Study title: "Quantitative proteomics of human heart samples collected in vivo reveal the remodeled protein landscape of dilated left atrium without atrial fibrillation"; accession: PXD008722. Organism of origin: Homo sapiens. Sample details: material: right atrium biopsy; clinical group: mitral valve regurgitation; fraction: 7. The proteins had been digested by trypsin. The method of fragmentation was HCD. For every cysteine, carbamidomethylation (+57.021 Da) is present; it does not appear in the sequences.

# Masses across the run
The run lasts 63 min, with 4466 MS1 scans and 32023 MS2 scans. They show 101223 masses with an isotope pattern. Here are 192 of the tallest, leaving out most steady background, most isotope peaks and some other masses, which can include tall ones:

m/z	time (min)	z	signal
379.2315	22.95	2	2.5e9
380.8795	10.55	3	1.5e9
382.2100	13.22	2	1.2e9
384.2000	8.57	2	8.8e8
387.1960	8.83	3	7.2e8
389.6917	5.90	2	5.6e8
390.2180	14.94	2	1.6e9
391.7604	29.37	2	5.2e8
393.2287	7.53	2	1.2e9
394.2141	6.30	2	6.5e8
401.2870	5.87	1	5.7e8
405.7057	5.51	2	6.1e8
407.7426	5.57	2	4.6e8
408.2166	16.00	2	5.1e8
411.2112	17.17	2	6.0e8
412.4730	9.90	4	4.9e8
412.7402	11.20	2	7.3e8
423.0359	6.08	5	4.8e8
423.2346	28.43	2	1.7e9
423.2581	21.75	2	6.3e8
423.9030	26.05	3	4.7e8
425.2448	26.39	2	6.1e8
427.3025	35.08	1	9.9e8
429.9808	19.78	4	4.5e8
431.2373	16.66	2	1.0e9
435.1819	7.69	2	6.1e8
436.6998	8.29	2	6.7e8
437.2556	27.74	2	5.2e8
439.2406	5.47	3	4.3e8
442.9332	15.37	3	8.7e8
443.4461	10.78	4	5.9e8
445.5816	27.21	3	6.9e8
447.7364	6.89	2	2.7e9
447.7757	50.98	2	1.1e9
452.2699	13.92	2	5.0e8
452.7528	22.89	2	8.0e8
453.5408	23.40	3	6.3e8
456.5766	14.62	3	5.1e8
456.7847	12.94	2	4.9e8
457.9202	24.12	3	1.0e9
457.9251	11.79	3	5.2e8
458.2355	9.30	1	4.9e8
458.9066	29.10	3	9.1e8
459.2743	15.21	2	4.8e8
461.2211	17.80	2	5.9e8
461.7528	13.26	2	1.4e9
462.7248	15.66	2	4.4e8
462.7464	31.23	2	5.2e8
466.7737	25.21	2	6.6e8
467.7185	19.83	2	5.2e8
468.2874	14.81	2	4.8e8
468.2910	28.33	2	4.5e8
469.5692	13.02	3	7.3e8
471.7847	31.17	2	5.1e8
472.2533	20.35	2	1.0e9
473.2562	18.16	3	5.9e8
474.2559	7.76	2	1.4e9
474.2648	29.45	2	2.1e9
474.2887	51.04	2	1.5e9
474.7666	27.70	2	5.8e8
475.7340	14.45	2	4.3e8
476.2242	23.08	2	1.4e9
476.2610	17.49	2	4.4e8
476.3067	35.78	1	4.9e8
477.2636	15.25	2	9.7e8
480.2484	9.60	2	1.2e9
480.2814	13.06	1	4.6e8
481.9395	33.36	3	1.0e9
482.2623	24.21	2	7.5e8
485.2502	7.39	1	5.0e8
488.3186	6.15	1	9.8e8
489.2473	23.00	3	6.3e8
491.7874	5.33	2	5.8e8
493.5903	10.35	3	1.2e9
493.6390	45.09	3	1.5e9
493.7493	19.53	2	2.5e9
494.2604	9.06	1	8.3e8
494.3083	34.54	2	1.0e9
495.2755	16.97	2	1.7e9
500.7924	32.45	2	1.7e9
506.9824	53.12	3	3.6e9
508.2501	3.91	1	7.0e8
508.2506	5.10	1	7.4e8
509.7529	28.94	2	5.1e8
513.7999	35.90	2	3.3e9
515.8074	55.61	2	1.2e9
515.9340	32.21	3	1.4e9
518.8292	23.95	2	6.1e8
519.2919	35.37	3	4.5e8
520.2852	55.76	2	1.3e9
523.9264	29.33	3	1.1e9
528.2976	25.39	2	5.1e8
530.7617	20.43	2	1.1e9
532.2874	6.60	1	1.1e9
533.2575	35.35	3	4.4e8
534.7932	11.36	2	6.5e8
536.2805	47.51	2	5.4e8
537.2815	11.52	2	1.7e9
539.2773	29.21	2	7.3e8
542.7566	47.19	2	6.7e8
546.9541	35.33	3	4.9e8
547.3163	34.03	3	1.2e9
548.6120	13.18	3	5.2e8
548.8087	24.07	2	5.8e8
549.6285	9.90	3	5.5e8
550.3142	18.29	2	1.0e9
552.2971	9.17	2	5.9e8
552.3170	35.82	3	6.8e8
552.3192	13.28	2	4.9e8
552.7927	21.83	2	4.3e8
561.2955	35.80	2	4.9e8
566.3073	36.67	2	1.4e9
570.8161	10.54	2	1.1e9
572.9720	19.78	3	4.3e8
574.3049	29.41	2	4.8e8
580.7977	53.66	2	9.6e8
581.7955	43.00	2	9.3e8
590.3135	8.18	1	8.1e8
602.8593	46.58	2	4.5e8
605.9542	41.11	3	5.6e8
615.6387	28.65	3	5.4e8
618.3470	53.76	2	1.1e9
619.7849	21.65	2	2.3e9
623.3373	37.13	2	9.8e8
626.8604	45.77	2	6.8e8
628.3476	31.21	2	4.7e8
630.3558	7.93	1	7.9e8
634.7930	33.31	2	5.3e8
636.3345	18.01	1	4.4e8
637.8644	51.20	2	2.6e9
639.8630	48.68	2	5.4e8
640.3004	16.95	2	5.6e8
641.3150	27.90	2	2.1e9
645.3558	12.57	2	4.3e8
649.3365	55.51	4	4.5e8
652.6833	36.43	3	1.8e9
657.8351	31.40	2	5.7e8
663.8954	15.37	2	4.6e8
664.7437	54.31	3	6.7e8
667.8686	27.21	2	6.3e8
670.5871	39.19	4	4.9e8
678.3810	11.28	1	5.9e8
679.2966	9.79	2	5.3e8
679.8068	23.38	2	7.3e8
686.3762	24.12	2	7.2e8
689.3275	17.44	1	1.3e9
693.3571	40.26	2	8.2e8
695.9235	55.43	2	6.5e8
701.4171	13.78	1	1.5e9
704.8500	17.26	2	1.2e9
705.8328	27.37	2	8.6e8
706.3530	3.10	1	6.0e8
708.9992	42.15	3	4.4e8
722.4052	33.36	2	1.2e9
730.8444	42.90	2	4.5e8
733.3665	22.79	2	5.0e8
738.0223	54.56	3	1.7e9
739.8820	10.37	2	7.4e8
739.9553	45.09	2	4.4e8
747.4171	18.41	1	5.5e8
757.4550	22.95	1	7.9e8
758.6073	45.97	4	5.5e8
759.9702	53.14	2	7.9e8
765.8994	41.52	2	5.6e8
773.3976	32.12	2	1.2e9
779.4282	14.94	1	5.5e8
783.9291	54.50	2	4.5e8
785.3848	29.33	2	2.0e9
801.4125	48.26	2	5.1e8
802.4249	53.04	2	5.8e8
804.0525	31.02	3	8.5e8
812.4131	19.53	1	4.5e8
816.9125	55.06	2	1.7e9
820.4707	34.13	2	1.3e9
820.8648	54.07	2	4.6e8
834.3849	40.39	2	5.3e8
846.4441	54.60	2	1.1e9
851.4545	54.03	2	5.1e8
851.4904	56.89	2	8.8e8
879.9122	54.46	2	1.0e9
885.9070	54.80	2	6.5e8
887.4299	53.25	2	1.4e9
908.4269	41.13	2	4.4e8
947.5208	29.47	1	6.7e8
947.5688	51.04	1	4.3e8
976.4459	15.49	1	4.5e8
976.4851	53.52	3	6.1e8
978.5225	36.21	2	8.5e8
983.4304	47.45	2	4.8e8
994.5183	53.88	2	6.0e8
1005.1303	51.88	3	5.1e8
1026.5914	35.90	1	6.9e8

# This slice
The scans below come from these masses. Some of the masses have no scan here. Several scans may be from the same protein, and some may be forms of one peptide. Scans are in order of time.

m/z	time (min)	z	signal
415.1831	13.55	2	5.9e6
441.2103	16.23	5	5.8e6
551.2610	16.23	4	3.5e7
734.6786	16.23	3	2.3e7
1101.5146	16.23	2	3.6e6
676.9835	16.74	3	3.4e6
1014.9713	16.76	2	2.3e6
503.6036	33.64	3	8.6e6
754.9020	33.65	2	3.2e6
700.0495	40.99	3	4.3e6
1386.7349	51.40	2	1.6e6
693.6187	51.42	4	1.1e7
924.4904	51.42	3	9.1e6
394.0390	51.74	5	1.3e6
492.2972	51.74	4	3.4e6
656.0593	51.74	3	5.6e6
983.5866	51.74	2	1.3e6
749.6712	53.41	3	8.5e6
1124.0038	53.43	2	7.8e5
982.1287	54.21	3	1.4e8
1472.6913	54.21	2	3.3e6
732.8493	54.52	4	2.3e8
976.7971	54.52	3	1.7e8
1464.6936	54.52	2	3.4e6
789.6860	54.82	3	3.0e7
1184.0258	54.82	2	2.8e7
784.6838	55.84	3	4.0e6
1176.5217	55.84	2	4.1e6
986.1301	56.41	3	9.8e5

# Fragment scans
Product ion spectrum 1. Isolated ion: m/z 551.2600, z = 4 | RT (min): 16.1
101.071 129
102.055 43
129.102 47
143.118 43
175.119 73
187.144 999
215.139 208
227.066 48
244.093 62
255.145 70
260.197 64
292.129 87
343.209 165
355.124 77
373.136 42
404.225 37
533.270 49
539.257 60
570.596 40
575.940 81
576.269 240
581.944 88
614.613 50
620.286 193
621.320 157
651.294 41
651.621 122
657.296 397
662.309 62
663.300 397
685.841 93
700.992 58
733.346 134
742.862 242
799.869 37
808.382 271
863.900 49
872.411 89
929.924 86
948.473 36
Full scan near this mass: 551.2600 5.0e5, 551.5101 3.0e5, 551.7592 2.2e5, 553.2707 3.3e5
Candidates:
- TLEDQMNEHRSKAEETQR (0.99)
Peaks accounted for:
101.071 129 imm(Q)
102.055 43 imm(E)
129.102 47 none
143.118 43 none
175.119 73 y(1)
187.144 999 a(2)
215.139 208 b(2)
227.066 48 none
244.093 62 int. DQ
255.145 70 none
260.197 64 none
292.129 87 none
343.209 165 none
355.124 77 int. EDQ-18
373.136 42 int. EDQ
404.225 37 y(3)
533.270 49 y(4)
539.257 60 y(13)(3+)
570.596 40 none
575.940 81 none
576.269 240 none
581.944 88 y(14)(3+)
614.613 50 none
620.286 193 y(15)(3+)
621.320 157 y(10)(2+)
651.294 41 none
651.621 122 none
657.296 397 none
662.309 62 y(5)
663.300 397 y(16)(3+)
685.841 93 y(11)(2+)
700.992 58 y(17)(3+)
733.346 134 y(6)
742.862 242 y(12)(2+)
799.869 37 y(13)-17(2+)
808.382 271 y(13)(2+)
863.900 49 y(14)-17(2+)
872.411 89 y(14)(2+)
929.924 86 y(15)(2+)
948.473 36 y(8)

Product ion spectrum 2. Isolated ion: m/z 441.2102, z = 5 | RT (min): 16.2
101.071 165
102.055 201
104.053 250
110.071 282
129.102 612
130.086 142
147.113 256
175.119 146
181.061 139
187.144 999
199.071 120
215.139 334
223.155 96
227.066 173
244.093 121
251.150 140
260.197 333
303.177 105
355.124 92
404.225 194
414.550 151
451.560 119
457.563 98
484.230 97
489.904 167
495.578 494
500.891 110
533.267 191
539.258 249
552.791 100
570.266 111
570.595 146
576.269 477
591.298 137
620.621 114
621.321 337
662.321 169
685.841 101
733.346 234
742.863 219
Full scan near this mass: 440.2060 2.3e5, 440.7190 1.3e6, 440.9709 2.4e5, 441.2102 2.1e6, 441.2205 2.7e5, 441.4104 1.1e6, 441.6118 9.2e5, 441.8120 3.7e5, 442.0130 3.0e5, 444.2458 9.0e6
Same neutral mass as scan 1, in a different charge state and at about the same time. Shared peaks include scan 1's y(1), y(3), y(4), y(6), y(10)(2+), y(11)(2+), y(12)(2+) and y(13)(3+).
Candidates:
- TLEDQMNEHRSKAEETQR (0.99)
Peaks accounted for:
101.071 165 imm(Q)
102.055 201 imm(E)
104.053 250 imm(M)
110.071 282 imm(H)
129.102 612 none
130.086 142 none
147.113 256 none
175.119 146 y(1)
181.061 139 none
187.144 999 a(2)
199.071 120 none
215.139 334 b(2)
223.155 96 none
227.066 173 none
244.093 121 int. DQ
251.150 140 none
260.197 333 none
303.177 105 y(2)
355.124 92 none
404.225 194 y(3)
414.550 151 y(10)(3+)
451.560 119 none
457.563 98 y(11)(3+)
484.230 97 none
489.904 167 none
495.578 494 y(12)(3+)
500.891 110 none
533.267 191 y(4)
539.258 249 y(13)(3+)
552.791 100 y(9)(2+)
570.266 111 none
570.595 146 none
576.269 477 none
591.298 137 none
620.621 114 none
621.321 337 y(10)(2+)
662.321 169 none
685.841 101 y(11)(2+)
733.346 234 y(6)
742.863 219 y(12)(2+)

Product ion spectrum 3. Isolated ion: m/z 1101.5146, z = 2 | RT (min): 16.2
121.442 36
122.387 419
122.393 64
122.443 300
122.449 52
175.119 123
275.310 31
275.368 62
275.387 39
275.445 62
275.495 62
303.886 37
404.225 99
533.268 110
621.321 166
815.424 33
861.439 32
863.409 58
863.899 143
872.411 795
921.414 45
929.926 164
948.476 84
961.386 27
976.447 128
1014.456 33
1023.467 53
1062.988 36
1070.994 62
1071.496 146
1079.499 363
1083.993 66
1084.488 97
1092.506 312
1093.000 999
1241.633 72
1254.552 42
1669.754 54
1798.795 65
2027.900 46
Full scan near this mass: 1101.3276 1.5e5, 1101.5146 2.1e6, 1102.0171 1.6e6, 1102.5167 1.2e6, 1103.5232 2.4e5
The same neutral mass as scan 2, at another charge and at about the same time. The peaks in common include that scan's y(1), y(3), y(4) and y(10)(2+).
Candidates:
- TLEDQMNEHRSKAEETQR (0.90)
Peaks accounted for:
121.442 36 none
122.387 419 none
122.393 64 none
122.443 300 none
122.449 52 none
175.119 123 y(1)
275.310 31 none
275.368 62 none
275.387 39 none
275.445 62 none
275.495 62 none
303.886 37 none
404.225 99 y(3)
533.268 110 y(4)
621.321 166 y(10)(2+)
815.424 33 none
861.439 32 y(7)
863.409 58 y(14)-18(2+)
863.899 143 y(14)-17(2+)
872.411 795 y(14)(2+)
921.414 45 y(15)-17(2+)
929.926 164 y(15)(2+)
948.476 84 y(8)
961.386 27 b(8)
976.447 128 none
1014.456 33 b(17)(2+)
1023.467 53 none
1062.988 36 none
1070.994 62 none
1071.496 146 none
1079.499 363 none
1083.993 66 none
1084.488 97 none
1092.506 312 precursor-18(2+)
1093.000 999 precursor-17(2+)
1241.633 72 y(10)
1254.552 42 b(10)
1669.754 54 b(14)
1798.795 65 b(15)
2027.900 46 b(17)

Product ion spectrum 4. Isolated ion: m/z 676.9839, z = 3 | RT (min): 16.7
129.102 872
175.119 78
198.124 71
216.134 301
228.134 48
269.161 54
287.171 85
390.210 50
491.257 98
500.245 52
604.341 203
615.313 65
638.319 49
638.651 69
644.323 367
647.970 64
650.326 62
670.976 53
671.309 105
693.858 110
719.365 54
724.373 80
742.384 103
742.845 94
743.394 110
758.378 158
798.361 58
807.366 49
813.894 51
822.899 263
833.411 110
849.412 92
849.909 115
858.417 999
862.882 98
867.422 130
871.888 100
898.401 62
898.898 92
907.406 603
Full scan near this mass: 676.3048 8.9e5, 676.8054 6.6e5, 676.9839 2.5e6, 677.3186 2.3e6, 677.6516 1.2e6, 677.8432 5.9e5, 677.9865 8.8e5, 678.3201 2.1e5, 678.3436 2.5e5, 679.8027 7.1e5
Candidates:
- SKAEETQRS[Phospho]VNDLTSQR (0.90)
- SKAEET[Phospho]QRSVNDLTSQR (0.10)
These differ only in where the modification sits.
Peaks accounted for (best match):
129.102 872 none
175.119 78 y(1)
198.124 71 b(2)-18
216.134 301 b(2)
228.134 48 none
269.161 54 b(3)-18
287.171 85 b(3)
390.210 50 y(3)
491.257 98 y(4)
500.245 52 b(9)-98(2+)
604.341 203 y(5)
615.313 65 none
638.319 49 none
638.651 69 none
644.323 367 precursor-98(3+)
647.970 64 y(16)(3+)
650.326 62 none
670.976 53 precursor-18(3+)
671.309 105 precursor-17(3+)
693.858 110 y(12)-98(2+)
719.365 54 y(6)
724.373 80 none
742.384 103 none
742.845 94 y(12)(2+)
743.394 110 none
758.378 158 y(13)-98(2+)
798.361 58 y(13)-18(2+)
807.366 49 y(13)(2+)
813.894 51 none
822.899 263 y(14)-98(2+)
833.411 110 y(7)
849.412 92 none
849.909 115 none
858.417 999 y(15)-98(2+)
862.882 98 y(14)-18(2+)
867.422 130 none
871.888 100 y(14)(2+)
898.401 62 y(15)-18(2+)
898.898 92 y(15)-17(2+)
907.406 603 y(15)(2+)

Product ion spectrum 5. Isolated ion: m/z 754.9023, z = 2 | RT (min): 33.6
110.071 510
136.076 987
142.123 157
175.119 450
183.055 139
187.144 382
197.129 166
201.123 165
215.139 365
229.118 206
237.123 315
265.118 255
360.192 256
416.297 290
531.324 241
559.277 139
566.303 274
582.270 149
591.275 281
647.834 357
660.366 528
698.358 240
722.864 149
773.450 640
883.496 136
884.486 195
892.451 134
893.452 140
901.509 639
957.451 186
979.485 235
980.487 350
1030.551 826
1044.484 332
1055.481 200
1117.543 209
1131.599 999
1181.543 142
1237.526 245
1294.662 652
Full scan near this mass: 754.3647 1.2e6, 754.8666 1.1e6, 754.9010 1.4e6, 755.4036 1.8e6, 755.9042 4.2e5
Candidates:
- LTYTQ[Deamidated]QLEDLKR (0.99)
Peaks accounted for:
110.071 510 none
136.076 987 imm(Y)
142.123 157 none
175.119 450 y(1)
183.055 139 none
187.144 382 a(2)
197.129 166 b(2)-18
201.123 165 int. DL-28
215.139 365 b(2)
229.118 206 int. DL
237.123 315 int. TY-28
265.118 255 int. TY
360.192 256 b(3)-18
416.297 290 y(3)
531.324 241 y(4)
559.277 139 none
566.303 274 y(9)(2+)
582.270 149 none
591.275 281 none
647.834 357 y(10)(2+)
660.366 528 y(5)
698.358 240 y(11)(2+)
722.864 149 none
773.450 640 y(6)
883.496 136 y(7)-18
884.486 195 y(7)-17
892.451 134 none
893.452 140 none
901.509 639 y(7)
957.451 186 none
979.485 235 none
980.487 350 none
1030.551 826 y(8)
1044.484 332 none
1055.481 200 none
1117.543 209 none
1131.599 999 y(9)
1181.543 142 none
1237.526 245 none
1294.662 652 y(10)

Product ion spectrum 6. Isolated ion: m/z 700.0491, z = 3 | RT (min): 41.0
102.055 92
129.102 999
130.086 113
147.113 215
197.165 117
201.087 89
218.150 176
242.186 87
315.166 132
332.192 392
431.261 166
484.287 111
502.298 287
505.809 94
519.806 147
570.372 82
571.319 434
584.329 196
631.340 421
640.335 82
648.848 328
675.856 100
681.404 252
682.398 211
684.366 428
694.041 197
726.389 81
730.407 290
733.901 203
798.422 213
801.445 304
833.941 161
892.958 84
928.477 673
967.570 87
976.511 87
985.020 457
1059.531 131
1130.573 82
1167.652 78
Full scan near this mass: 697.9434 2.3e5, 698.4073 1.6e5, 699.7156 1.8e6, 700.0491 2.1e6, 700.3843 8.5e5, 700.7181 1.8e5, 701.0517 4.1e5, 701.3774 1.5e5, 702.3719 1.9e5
Candidates:
- KLAQRLQEAEEAVEAVNAK as its M+1 isotope (0.99)
Peaks accounted for:
102.055 92 imm(E)
129.102 999 y(1)-18
130.086 113 y(1)-17
147.113 215 y(1)
197.165 117 none
201.087 89 int. EA
218.150 176 y(2)
242.186 87 b(2)
315.166 132 y(3)-17
332.192 392 y(3)
431.261 166 y(4)
484.287 111 b(8)(2+)
502.298 287 y(5)
505.809 94 none
519.806 147 b(9)(2+)
570.372 82 none
571.319 434 none
584.329 196 b(10)(2+)
631.340 421 y(6)
640.335 82 b(11)-17(2+)
648.848 328 b(11)(2+)
675.856 100 b(12)-17(2+)
681.404 252 none
682.398 211 none
684.366 428 b(12)(2+)
694.041 197 precursor-17(3+)
726.389 81 none
730.407 290 y(7)
733.901 203 b(13)(2+)
798.422 213 b(14)(2+)
801.445 304 y(8)
833.941 161 b(15)(2+)
892.958 84 y(16)(2+)
928.477 673 y(17)(2+)
967.570 87 b(8)
976.511 87 y(18)-17(2+)
985.020 457 y(18)(2+)
1059.531 131 y(10)
1130.573 82 y(11)
1167.652 78 b(10)

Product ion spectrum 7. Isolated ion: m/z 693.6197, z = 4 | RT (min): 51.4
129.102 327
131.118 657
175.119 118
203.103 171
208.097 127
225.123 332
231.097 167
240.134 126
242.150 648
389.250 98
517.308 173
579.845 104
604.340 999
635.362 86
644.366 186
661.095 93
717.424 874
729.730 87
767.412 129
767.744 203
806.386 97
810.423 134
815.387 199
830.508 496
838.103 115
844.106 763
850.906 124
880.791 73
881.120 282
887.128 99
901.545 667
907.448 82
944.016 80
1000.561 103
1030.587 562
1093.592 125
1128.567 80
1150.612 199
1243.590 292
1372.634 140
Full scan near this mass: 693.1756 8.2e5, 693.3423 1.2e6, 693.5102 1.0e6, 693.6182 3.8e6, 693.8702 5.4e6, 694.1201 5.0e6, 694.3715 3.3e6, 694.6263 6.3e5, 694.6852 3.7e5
Candidates:
- LQTENGELSRQLDEKEALISQLTR (0.99)
Peaks accounted for:
129.102 327 none
131.118 657 none
175.119 118 y(1)
203.103 171 int. TE-28
208.097 127 none
225.123 332 b(2)-17
231.097 167 int. TE
240.134 126 none
242.150 648 b(2)
389.250 98 y(3)
517.308 173 y(4)
579.845 104 y(10)(2+)
604.340 999 y(5)
635.362 86 y(11)-18(2+)
644.366 186 y(11)(2+)
661.095 93 none
717.424 874 y(6)
729.730 87 none
767.412 129 y(20)(3+)
767.744 203 y(20)(3+) iso1
806.386 97 none
810.423 134 y(21)(3+)
815.387 199 none
830.508 496 y(7)
838.103 115 none
844.106 763 y(22)(3+)
850.906 124 none
880.791 73 none
881.120 282 none
887.128 99 none
901.545 667 y(8)
907.448 82 none
944.016 80 y(16)(2+)
1000.561 103 y(17)(2+)
1030.587 562 y(9)
1093.592 125 y(19)(2+)
1128.567 80 b(10)
1150.612 199 y(20)(2+)
1243.590 292 none
1372.634 140 none

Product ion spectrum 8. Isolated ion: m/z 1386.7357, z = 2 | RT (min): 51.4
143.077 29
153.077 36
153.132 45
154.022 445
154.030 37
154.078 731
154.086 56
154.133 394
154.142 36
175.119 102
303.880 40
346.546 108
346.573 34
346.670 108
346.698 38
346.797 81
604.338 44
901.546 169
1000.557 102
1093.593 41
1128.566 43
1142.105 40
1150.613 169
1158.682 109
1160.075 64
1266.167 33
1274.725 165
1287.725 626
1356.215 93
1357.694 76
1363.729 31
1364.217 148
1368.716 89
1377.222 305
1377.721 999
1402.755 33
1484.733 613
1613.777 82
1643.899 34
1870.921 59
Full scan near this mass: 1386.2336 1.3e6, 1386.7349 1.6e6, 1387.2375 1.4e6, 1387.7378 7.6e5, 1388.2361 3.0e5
Candidates:
- LQTENGELSRQLDEKEALISQLTR as its M+1 isotope (0.90)
Peaks accounted for:
143.077 29 none
153.077 36 none
153.132 45 none
154.022 445 none
154.030 37 none
154.078 731 none
154.086 56 none
154.133 394 none
154.142 36 none
175.119 102 y(1)
303.880 40 none
346.546 108 none
346.573 34 none
346.670 108 none
346.698 38 none
346.797 81 none
604.338 44 y(5)
901.546 169 y(8)
1000.557 102 y(17)(2+)
1093.593 41 y(19)(2+)
1128.566 43 b(10)
1142.105 40 y(20)-17(2+)
1150.613 169 y(20)(2+)
1158.682 109 y(10)
1160.075 64 none
1266.167 33 none
1274.725 165 none
1287.725 626 y(11)
1356.215 93 none
1357.694 76 none
1363.729 31 none
1364.217 148 none
1368.716 89 none
1377.222 305 precursor-18(2+)
1377.721 999 precursor-17(2+)
1402.755 33 y(12)
1484.733 613 b(13)
1613.777 82 b(14)
1643.899 34 y(14)
1870.921 59 b(16)

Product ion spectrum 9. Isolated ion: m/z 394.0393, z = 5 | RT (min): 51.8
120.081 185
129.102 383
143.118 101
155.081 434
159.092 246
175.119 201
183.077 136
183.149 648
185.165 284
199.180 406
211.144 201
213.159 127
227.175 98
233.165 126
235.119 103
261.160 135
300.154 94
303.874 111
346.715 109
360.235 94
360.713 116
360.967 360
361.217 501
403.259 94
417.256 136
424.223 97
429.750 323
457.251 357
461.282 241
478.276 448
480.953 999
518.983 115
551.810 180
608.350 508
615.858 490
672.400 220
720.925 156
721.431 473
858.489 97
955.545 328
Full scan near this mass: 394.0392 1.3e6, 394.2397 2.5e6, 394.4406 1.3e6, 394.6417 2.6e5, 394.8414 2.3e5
Candidates:
- EAVILPIKFPHLFTGKR (0.99)
Peaks accounted for:
120.081 185 imm(F)
129.102 383 none
143.118 101 none
155.081 434 none
159.092 246 none
175.119 201 y(1)
183.077 136 b(2)-18
183.149 648 int. LP-28
185.165 284 int. VI-28
199.180 406 int. IL-28
211.144 201 int. LP
213.159 127 int. VI
227.175 98 int. IL
233.165 126 int. LF-28
235.119 103 int. PH
261.160 135 int. LF
300.154 94 b(3)
303.874 111 none
346.715 109 none
360.235 94 y(3)
360.713 116 none
360.967 360 none
361.217 501 y(6)(2+)
403.259 94 none
417.256 136 none
424.223 97 none
429.750 323 y(7)(2+)
457.251 357 none
461.282 241 y(4)
478.276 448 y(8)(2+)
480.953 999 y(12)(3+)
518.983 115 none
551.810 180 y(9)(2+)
608.350 508 y(5)
615.858 490 y(10)(2+)
672.400 220 y(11)(2+)
720.925 156 y(12)(2+)
721.431 473 y(6)
858.489 97 y(7)
955.545 328 y(8)

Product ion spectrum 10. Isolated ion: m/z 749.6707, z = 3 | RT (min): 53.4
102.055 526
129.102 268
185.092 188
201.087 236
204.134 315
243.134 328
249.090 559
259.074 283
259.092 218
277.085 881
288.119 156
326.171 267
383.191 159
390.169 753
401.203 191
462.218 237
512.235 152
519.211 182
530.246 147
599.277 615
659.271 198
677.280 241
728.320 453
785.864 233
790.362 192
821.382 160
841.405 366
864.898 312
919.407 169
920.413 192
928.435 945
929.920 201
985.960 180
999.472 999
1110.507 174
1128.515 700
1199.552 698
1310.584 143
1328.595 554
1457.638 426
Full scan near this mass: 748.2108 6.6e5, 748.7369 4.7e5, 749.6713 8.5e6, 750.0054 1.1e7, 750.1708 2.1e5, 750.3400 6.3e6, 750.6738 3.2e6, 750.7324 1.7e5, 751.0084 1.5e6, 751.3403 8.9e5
Candidates:
- M[Oxidation]ELQ[Deamidated]SALEEAEASLEHEEGK (0.99)
Peaks accounted for:
102.055 526 imm(E)
129.102 268 y(1)-18
185.092 188 none
201.087 236 int. EA
204.134 315 y(2)
243.134 328 int. EL
249.090 559 a(2)
259.074 283 b(2)-18
259.092 218 int. EE
277.085 881 b(2)
288.119 156 int. Q[Deamidated]SA
326.171 267 b(3)-64
383.191 159 none
390.169 753 b(3)
401.203 191 int. LQ[Deamidated]SA
462.218 237 y(4)
512.235 152 none
519.211 182 b(4)
530.246 147 none
599.277 615 y(5)
659.271 198 b(6)-18
677.280 241 b(6)
728.320 453 y(6)
785.864 233 y(14)(2+)
790.362 192 b(7)
821.382 160 y(15)(2+)
841.405 366 y(7)
864.898 312 y(16)(2+)
919.407 169 b(8)
920.413 192 y(17)-18(2+)
928.435 945 y(8)
929.920 201 none
985.960 180 y(18)(2+)
999.472 999 y(9)
1110.507 174 y(10)-18
1128.515 700 y(10)
1199.552 698 y(11)
1310.584 143 y(12)-18
1328.595 554 y(12)
1457.638 426 y(13)

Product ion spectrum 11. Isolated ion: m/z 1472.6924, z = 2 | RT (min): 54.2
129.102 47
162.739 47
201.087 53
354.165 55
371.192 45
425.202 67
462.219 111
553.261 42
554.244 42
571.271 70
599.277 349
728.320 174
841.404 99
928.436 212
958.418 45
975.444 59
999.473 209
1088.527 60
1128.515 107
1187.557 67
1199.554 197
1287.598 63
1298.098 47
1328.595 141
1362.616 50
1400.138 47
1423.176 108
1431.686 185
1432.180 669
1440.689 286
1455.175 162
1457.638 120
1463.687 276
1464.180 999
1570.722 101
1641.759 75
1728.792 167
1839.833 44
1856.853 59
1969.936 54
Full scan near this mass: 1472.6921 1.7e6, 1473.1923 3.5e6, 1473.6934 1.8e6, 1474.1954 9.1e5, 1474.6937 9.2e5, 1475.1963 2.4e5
Compared with scan 10, this peptide measures about 697.38 Da heavier. Shared peaks include scan 10's y(6), y(7), y(8), y(9), y(10), y(11), y(12) and y(13).
Candidates:
- QLEAEKM[Oxidation]ELQSALEEAEASLEHEEGK (0.99)
Peaks accounted for:
129.102 47 y(1)-18
162.739 47 none
201.087 53 int. EA
354.165 55 b(3)-17
371.192 45 b(3)
425.202 67 b(4)-17
462.219 111 y(4)
553.261 42 b(5)-18
554.244 42 b(5)-17
571.271 70 b(5)
599.277 349 y(5)
728.320 174 y(6)
841.404 99 y(7)
928.436 212 y(8)
958.418 45 b(8)-17
975.444 59 b(8)
999.473 209 y(9)
1088.527 60 b(9)
1128.515 107 y(10)
1187.557 67 y(21)(2+)
1199.554 197 y(11)
1287.598 63 y(23)(2+)
1298.098 47 b(23)-17(2+)
1328.595 141 y(12)
1362.616 50 b(24)-17(2+)
1400.138 47 y(25)-17(2+)
1423.176 108 none
1431.686 185 none
1432.180 669 none
1440.689 286 precursor-64(2+)
1455.175 162 none
1457.638 120 y(13)
1463.687 276 precursor-18(2+)
1464.180 999 precursor-17(2+)
1570.722 101 y(14)
1641.759 75 y(15)
1728.792 167 y(16)
1839.833 44 y(17)-17
1856.853 59 y(17)
1969.936 54 y(18)

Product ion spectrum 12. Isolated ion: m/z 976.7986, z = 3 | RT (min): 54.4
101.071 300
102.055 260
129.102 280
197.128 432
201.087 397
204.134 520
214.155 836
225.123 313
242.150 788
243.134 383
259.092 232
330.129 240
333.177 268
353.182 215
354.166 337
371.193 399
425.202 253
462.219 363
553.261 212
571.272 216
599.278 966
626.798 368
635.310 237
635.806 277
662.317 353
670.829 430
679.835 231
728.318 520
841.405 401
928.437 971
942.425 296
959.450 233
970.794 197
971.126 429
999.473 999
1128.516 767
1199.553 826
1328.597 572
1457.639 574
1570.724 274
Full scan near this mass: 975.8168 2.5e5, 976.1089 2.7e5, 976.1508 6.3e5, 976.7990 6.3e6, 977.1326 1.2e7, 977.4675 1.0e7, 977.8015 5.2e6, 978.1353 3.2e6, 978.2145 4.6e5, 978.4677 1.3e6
Relative to scan 11, this peptide measures about 16.00 Da lighter. Recurring here: that scan's y(7), y(8), y(9), y(10), y(11), y(12), y(13) and y(14). Shifted by that mass: that scan's b(8) to 959.450.
Candidates:
- QLEAEKMELQSALEEAEASLEHEEGK (0.99)
Peaks accounted for:
101.071 300 a(1)
102.055 260 imm(E)
129.102 280 y(1)-18
197.128 432 none
201.087 397 int. EA
204.134 520 y(2)
214.155 836 a(2)
225.123 313 b(2)-17
242.150 788 b(2)
243.134 383 int. LE
259.092 232 int. EE
330.129 240 int. EAE
333.177 268 y(3)
353.182 215 b(3)-18
354.166 337 b(3)-17
371.193 399 b(3)
425.202 253 b(4)-17
462.219 363 y(4)
553.261 212 b(5)-18
571.272 216 b(5)
599.278 966 y(5)
626.798 368 none
635.310 237 b(11)-18(2+)
635.806 277 b(11)-17(2+)
662.317 353 none
670.829 430 b(12)-18(2+)
679.835 231 b(12)(2+)
728.318 520 y(6)
841.405 401 y(7)
928.437 971 y(8)
942.425 296 b(8)-17
959.450 233 b(8)
970.794 197 precursor-18(3+)
971.126 429 precursor-17(3+)
999.473 999 y(9)
1128.516 767 y(10)
1199.553 826 y(11)
1328.597 572 y(12)
1457.639 574 y(13)
1570.724 274 y(14)

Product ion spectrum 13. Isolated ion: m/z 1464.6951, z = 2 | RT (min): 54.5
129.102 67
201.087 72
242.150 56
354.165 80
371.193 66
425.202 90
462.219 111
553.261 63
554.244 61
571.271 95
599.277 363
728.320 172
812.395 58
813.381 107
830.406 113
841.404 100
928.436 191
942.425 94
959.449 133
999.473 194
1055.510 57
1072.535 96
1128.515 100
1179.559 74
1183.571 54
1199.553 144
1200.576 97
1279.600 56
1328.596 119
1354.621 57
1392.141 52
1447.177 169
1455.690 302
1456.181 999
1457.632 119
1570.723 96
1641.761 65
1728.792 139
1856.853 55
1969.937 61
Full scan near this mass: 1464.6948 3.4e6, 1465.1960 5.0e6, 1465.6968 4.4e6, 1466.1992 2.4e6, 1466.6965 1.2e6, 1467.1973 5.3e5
Same neutral mass as scan 12, at another charge and at about the same time. The peaks in common include that scan's y(7), y(8), y(9), y(10), y(11), y(12), y(13) and y(14).
Candidates:
- QLEAEKMELQSALEEAEASLEHEEGK (0.99)
Peaks accounted for:
129.102 67 y(1)-18
201.087 72 int. EA
242.150 56 b(2)
354.165 80 b(3)-17
371.193 66 b(3)
425.202 90 b(4)-17
462.219 111 y(4)
553.261 63 b(5)-18
554.244 61 b(5)-17
571.271 95 b(5)
599.277 363 y(5)
728.320 172 y(6)
812.395 58 b(7)-18
813.381 107 b(7)-17
830.406 113 b(7)
841.404 100 y(7)
928.436 191 y(8)
942.425 94 b(8)-17
959.449 133 b(8)
999.473 194 y(9)
1055.510 57 b(9)-17
1072.535 96 b(9)
1128.515 100 y(10)
1179.559 74 y(21)(2+)
1183.571 54 b(10)-17
1199.553 144 y(11)
1200.576 97 none
1279.600 56 y(23)(2+)
1328.596 119 y(12)
1354.621 57 b(24)-17(2+)
1392.141 52 y(25)-17(2+)
1447.177 169 none
1455.690 302 precursor-18(2+)
1456.181 999 precursor-17(2+)
1457.632 119 y(13)
1570.723 96 y(14)
1641.761 65 y(15)
1728.792 139 y(16)
1856.853 55 y(17)
1969.937 61 y(18)

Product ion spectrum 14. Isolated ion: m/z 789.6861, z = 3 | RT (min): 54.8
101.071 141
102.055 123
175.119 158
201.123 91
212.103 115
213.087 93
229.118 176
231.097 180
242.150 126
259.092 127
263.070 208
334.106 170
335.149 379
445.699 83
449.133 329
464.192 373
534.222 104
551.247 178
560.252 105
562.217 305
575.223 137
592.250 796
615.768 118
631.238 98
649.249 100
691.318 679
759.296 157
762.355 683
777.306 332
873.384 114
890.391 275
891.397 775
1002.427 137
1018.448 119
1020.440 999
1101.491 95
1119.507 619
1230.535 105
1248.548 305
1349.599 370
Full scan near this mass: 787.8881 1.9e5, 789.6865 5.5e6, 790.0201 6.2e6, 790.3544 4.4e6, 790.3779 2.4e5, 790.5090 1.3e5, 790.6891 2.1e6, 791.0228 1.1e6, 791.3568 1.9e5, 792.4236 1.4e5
Candidates:
- M[Oxidation]DADLSQLQTEVEEAVQECR (0.99)
Peaks accounted for:
101.071 141 imm(Q)
102.055 123 imm(E)
175.119 158 y(1)
201.123 91 int. LS
212.103 115 none
213.087 93 int. TE-18
229.118 176 int. DL
231.097 180 int. TE
242.150 126 int. QL
259.092 127 int. EE
263.070 208 b(2)
334.106 170 b(3)
335.149 379 y(2)
445.699 83 none
449.133 329 b(4)
464.192 373 y(3)
534.222 104 a(5)
551.247 178 y(9)-18(2+)
560.252 105 y(9)(2+)
562.217 305 b(5)
575.223 137 y(4)-17
592.250 796 y(4)
615.768 118 y(10)-18(2+)
631.238 98 b(6)-18
649.249 100 b(6)
691.318 679 y(5)
759.296 157 b(7)-18
762.355 683 y(6)
777.306 332 b(7)
873.384 114 y(7)-18
890.391 275 b(8)
891.397 775 y(7)
1002.427 137 y(8)-18
1018.448 119 b(9)
1020.440 999 y(8)
1101.491 95 b(10)-18
1119.507 619 b(10)
1230.535 105 b(11)-18
1248.548 305 b(11)
1349.599 370 y(11)

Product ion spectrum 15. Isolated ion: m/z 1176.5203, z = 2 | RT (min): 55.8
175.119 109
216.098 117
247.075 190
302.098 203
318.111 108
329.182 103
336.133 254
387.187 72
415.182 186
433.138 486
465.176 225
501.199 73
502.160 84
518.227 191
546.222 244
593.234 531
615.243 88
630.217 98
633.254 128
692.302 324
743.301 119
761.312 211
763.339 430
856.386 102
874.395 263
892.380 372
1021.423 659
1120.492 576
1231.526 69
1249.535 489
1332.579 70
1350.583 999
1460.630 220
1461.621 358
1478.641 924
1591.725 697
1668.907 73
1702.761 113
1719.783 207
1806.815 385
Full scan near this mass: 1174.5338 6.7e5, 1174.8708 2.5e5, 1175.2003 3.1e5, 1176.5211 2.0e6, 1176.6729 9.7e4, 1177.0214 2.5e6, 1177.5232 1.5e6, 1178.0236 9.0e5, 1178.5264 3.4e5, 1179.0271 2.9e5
Candidates:
- MDADLSQLQTEVEEAVQ[Deamidated]ECR (0.90)
Peaks accounted for:
175.119 109 y(1)
216.098 117 int. SQ
247.075 190 b(2)
302.098 203 int. DAD
318.111 108 b(3)
329.182 103 int. LSQ
336.133 254 none
387.187 72 int. ADLS
415.182 186 int. DADL
433.138 486 b(4)
465.176 225 none
501.199 73 none
502.160 84 none
518.227 191 a(5)
546.222 244 b(5)
593.234 531 y(4)
615.243 88 b(6)-18
630.217 98 none
633.254 128 b(6)
692.302 324 y(5)
743.301 119 b(7)-18
761.312 211 b(7)
763.339 430 y(6)
856.386 102 b(8)-18
874.395 263 b(8)
892.380 372 y(7)
1021.423 659 y(8)
1120.492 576 y(9)
1231.526 69 y(10)-18
1249.535 489 y(10)
1332.579 70 y(11)-18
1350.583 999 y(11)
1460.630 220 none
1461.621 358 y(12)-17
1478.641 924 y(12)
1591.725 697 y(13)
1668.907 73 none
1702.761 113 y(14)-17
1719.783 207 y(14)
1806.815 385 y(15)

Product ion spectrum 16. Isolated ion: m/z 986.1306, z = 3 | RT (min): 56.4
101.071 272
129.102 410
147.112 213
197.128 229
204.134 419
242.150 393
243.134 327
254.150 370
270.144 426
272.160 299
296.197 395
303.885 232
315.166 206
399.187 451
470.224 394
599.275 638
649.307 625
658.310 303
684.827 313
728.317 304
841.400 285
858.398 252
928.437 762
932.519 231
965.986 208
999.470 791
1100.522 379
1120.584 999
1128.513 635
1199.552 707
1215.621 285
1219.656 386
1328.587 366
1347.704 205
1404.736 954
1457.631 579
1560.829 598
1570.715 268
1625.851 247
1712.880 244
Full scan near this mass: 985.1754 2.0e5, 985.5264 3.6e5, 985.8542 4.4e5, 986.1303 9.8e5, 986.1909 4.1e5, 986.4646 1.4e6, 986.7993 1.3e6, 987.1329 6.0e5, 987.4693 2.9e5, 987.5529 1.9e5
Against scan 13, the neutral mass is about 27.99 Da heavier. The peaks in common include that scan's y(7), y(8), y(9), y(10), y(11), y(12), y(13) and y(14). Shifted by that mass: that scan's b(2) to 270.144, b(3) to 399.187, b(7) to 858.398, b(9) to 1100.522.
Candidates:
- [Formyl]-QLEAEKMELQSALEEAEASLEHEEGK (0.90)
Peaks accounted for:
101.071 272 imm(Q)
129.102 410 y(1)-18
147.112 213 y(1)
197.128 229 none
204.134 419 y(2)
242.150 393 a(2)
243.134 327 int. LE
254.150 370 int. SAL-18
270.144 426 b(2)
272.160 299 int. SAL
296.197 395 none
303.885 232 none
315.166 206 y(3)-18
399.187 451 b(3)
470.224 394 b(4)
599.275 638 none
649.307 625 b(11)-18(2+)
658.310 303 b(11)(2+)
684.827 313 b(12)-18(2+)
728.317 304 y(6)
841.400 285 y(7)
858.398 252 b(7)
928.437 762 y(8)
932.519 231 none
965.986 208 none
999.470 791 y(9)
1100.522 379 b(9)
1120.584 999 none
1128.513 635 y(10)
1199.552 707 y(11)
1215.621 285 none
1219.656 386 none
1328.587 366 y(12)
1347.704 205 none
1404.736 954 none
1457.631 579 y(13)
1560.829 598 none
1570.715 268 y(14)
1625.851 247 none
1712.880 244 none

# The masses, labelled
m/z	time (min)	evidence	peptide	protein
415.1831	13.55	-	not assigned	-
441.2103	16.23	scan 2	TLEDQMNEHRSKAEETQR	MYH7
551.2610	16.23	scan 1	TLEDQMNEHRSKAEETQR	MYH7
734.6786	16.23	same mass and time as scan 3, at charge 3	TLEDQMNEHRSKAEETQR	MYH7
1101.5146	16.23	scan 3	TLEDQMNEHRSKAEETQR	MYH7
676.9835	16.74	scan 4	SKAEETQRS[Phospho]VNDLTSQR (site uncertain)	MYH7
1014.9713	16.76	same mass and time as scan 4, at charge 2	SKAEETQRS[Phospho]VNDLTSQR (site uncertain)	MYH7
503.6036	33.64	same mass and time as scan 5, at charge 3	LTYTQ[Deamidated]QLEDLKR	MYH7
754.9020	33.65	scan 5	LTYTQ[Deamidated]QLEDLKR	MYH7
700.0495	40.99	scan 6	KLAQRLQEAEEAVEAVNAK as its M+1 isotope	MYH7
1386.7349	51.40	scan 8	LQTENGELSRQLDEKEALISQLTR as its M+1 isotope	MYH7
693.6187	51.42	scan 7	LQTENGELSRQLDEKEALISQLTR	MYH7
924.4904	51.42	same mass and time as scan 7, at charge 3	LQTENGELSRQLDEKEALISQLTR	MYH7
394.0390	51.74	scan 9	EAVILPIKFPHLFTGKR	VPS4A (or a close relative)
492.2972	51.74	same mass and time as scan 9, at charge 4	EAVILPIKFPHLFTGKR	VPS4A (or a close relative)
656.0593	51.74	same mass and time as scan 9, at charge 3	EAVILPIKFPHLFTGKR	VPS4A (or a close relative)
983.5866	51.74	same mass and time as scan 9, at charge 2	EAVILPIKFPHLFTGKR	VPS4A (or a close relative)
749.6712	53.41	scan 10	M[Oxidation]ELQ[Deamidated]SALEEAEASLEHEEGK	MYH7
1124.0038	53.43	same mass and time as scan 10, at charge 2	M[Oxidation]ELQ[Deamidated]SALEEAEASLEHEEGK	MYH7
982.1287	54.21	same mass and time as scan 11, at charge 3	QLEAEKM[Oxidation]ELQSALEEAEASLEHEEGK	MYH7
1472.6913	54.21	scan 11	QLEAEKM[Oxidation]ELQSALEEAEASLEHEEGK	MYH7
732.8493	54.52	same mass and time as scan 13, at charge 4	QLEAEKMELQSALEEAEASLEHEEGK	MYH7
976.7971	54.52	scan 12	QLEAEKMELQSALEEAEASLEHEEGK	MYH7
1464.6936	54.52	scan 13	QLEAEKMELQSALEEAEASLEHEEGK	MYH7
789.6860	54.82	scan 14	M[Oxidation]DADLSQLQTEVEEAVQECR	MYH7
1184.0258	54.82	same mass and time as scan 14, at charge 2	M[Oxidation]DADLSQLQTEVEEAVQECR	MYH7
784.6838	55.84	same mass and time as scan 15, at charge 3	MDADLSQLQTEVEEAVQ[Deamidated]ECR	MYH7
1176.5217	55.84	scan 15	MDADLSQLQTEVEEAVQ[Deamidated]ECR	MYH7
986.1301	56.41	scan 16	[Formyl]-QLEAEKMELQSALEEAEASLEHEEGK	MYH7

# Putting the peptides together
- Scans 1, 2, 3, 4, 5, 6, 7, 8, 10, 11, 12, 13, 14, 15 and 16: 8 peptides of Myosin-7 (MYH7, P12883). These scans cover residues 1251-1277, 1280-1303, 1306-1317, 1392-1410, 1532-1557 and 1730-1749 of its 1935 residues.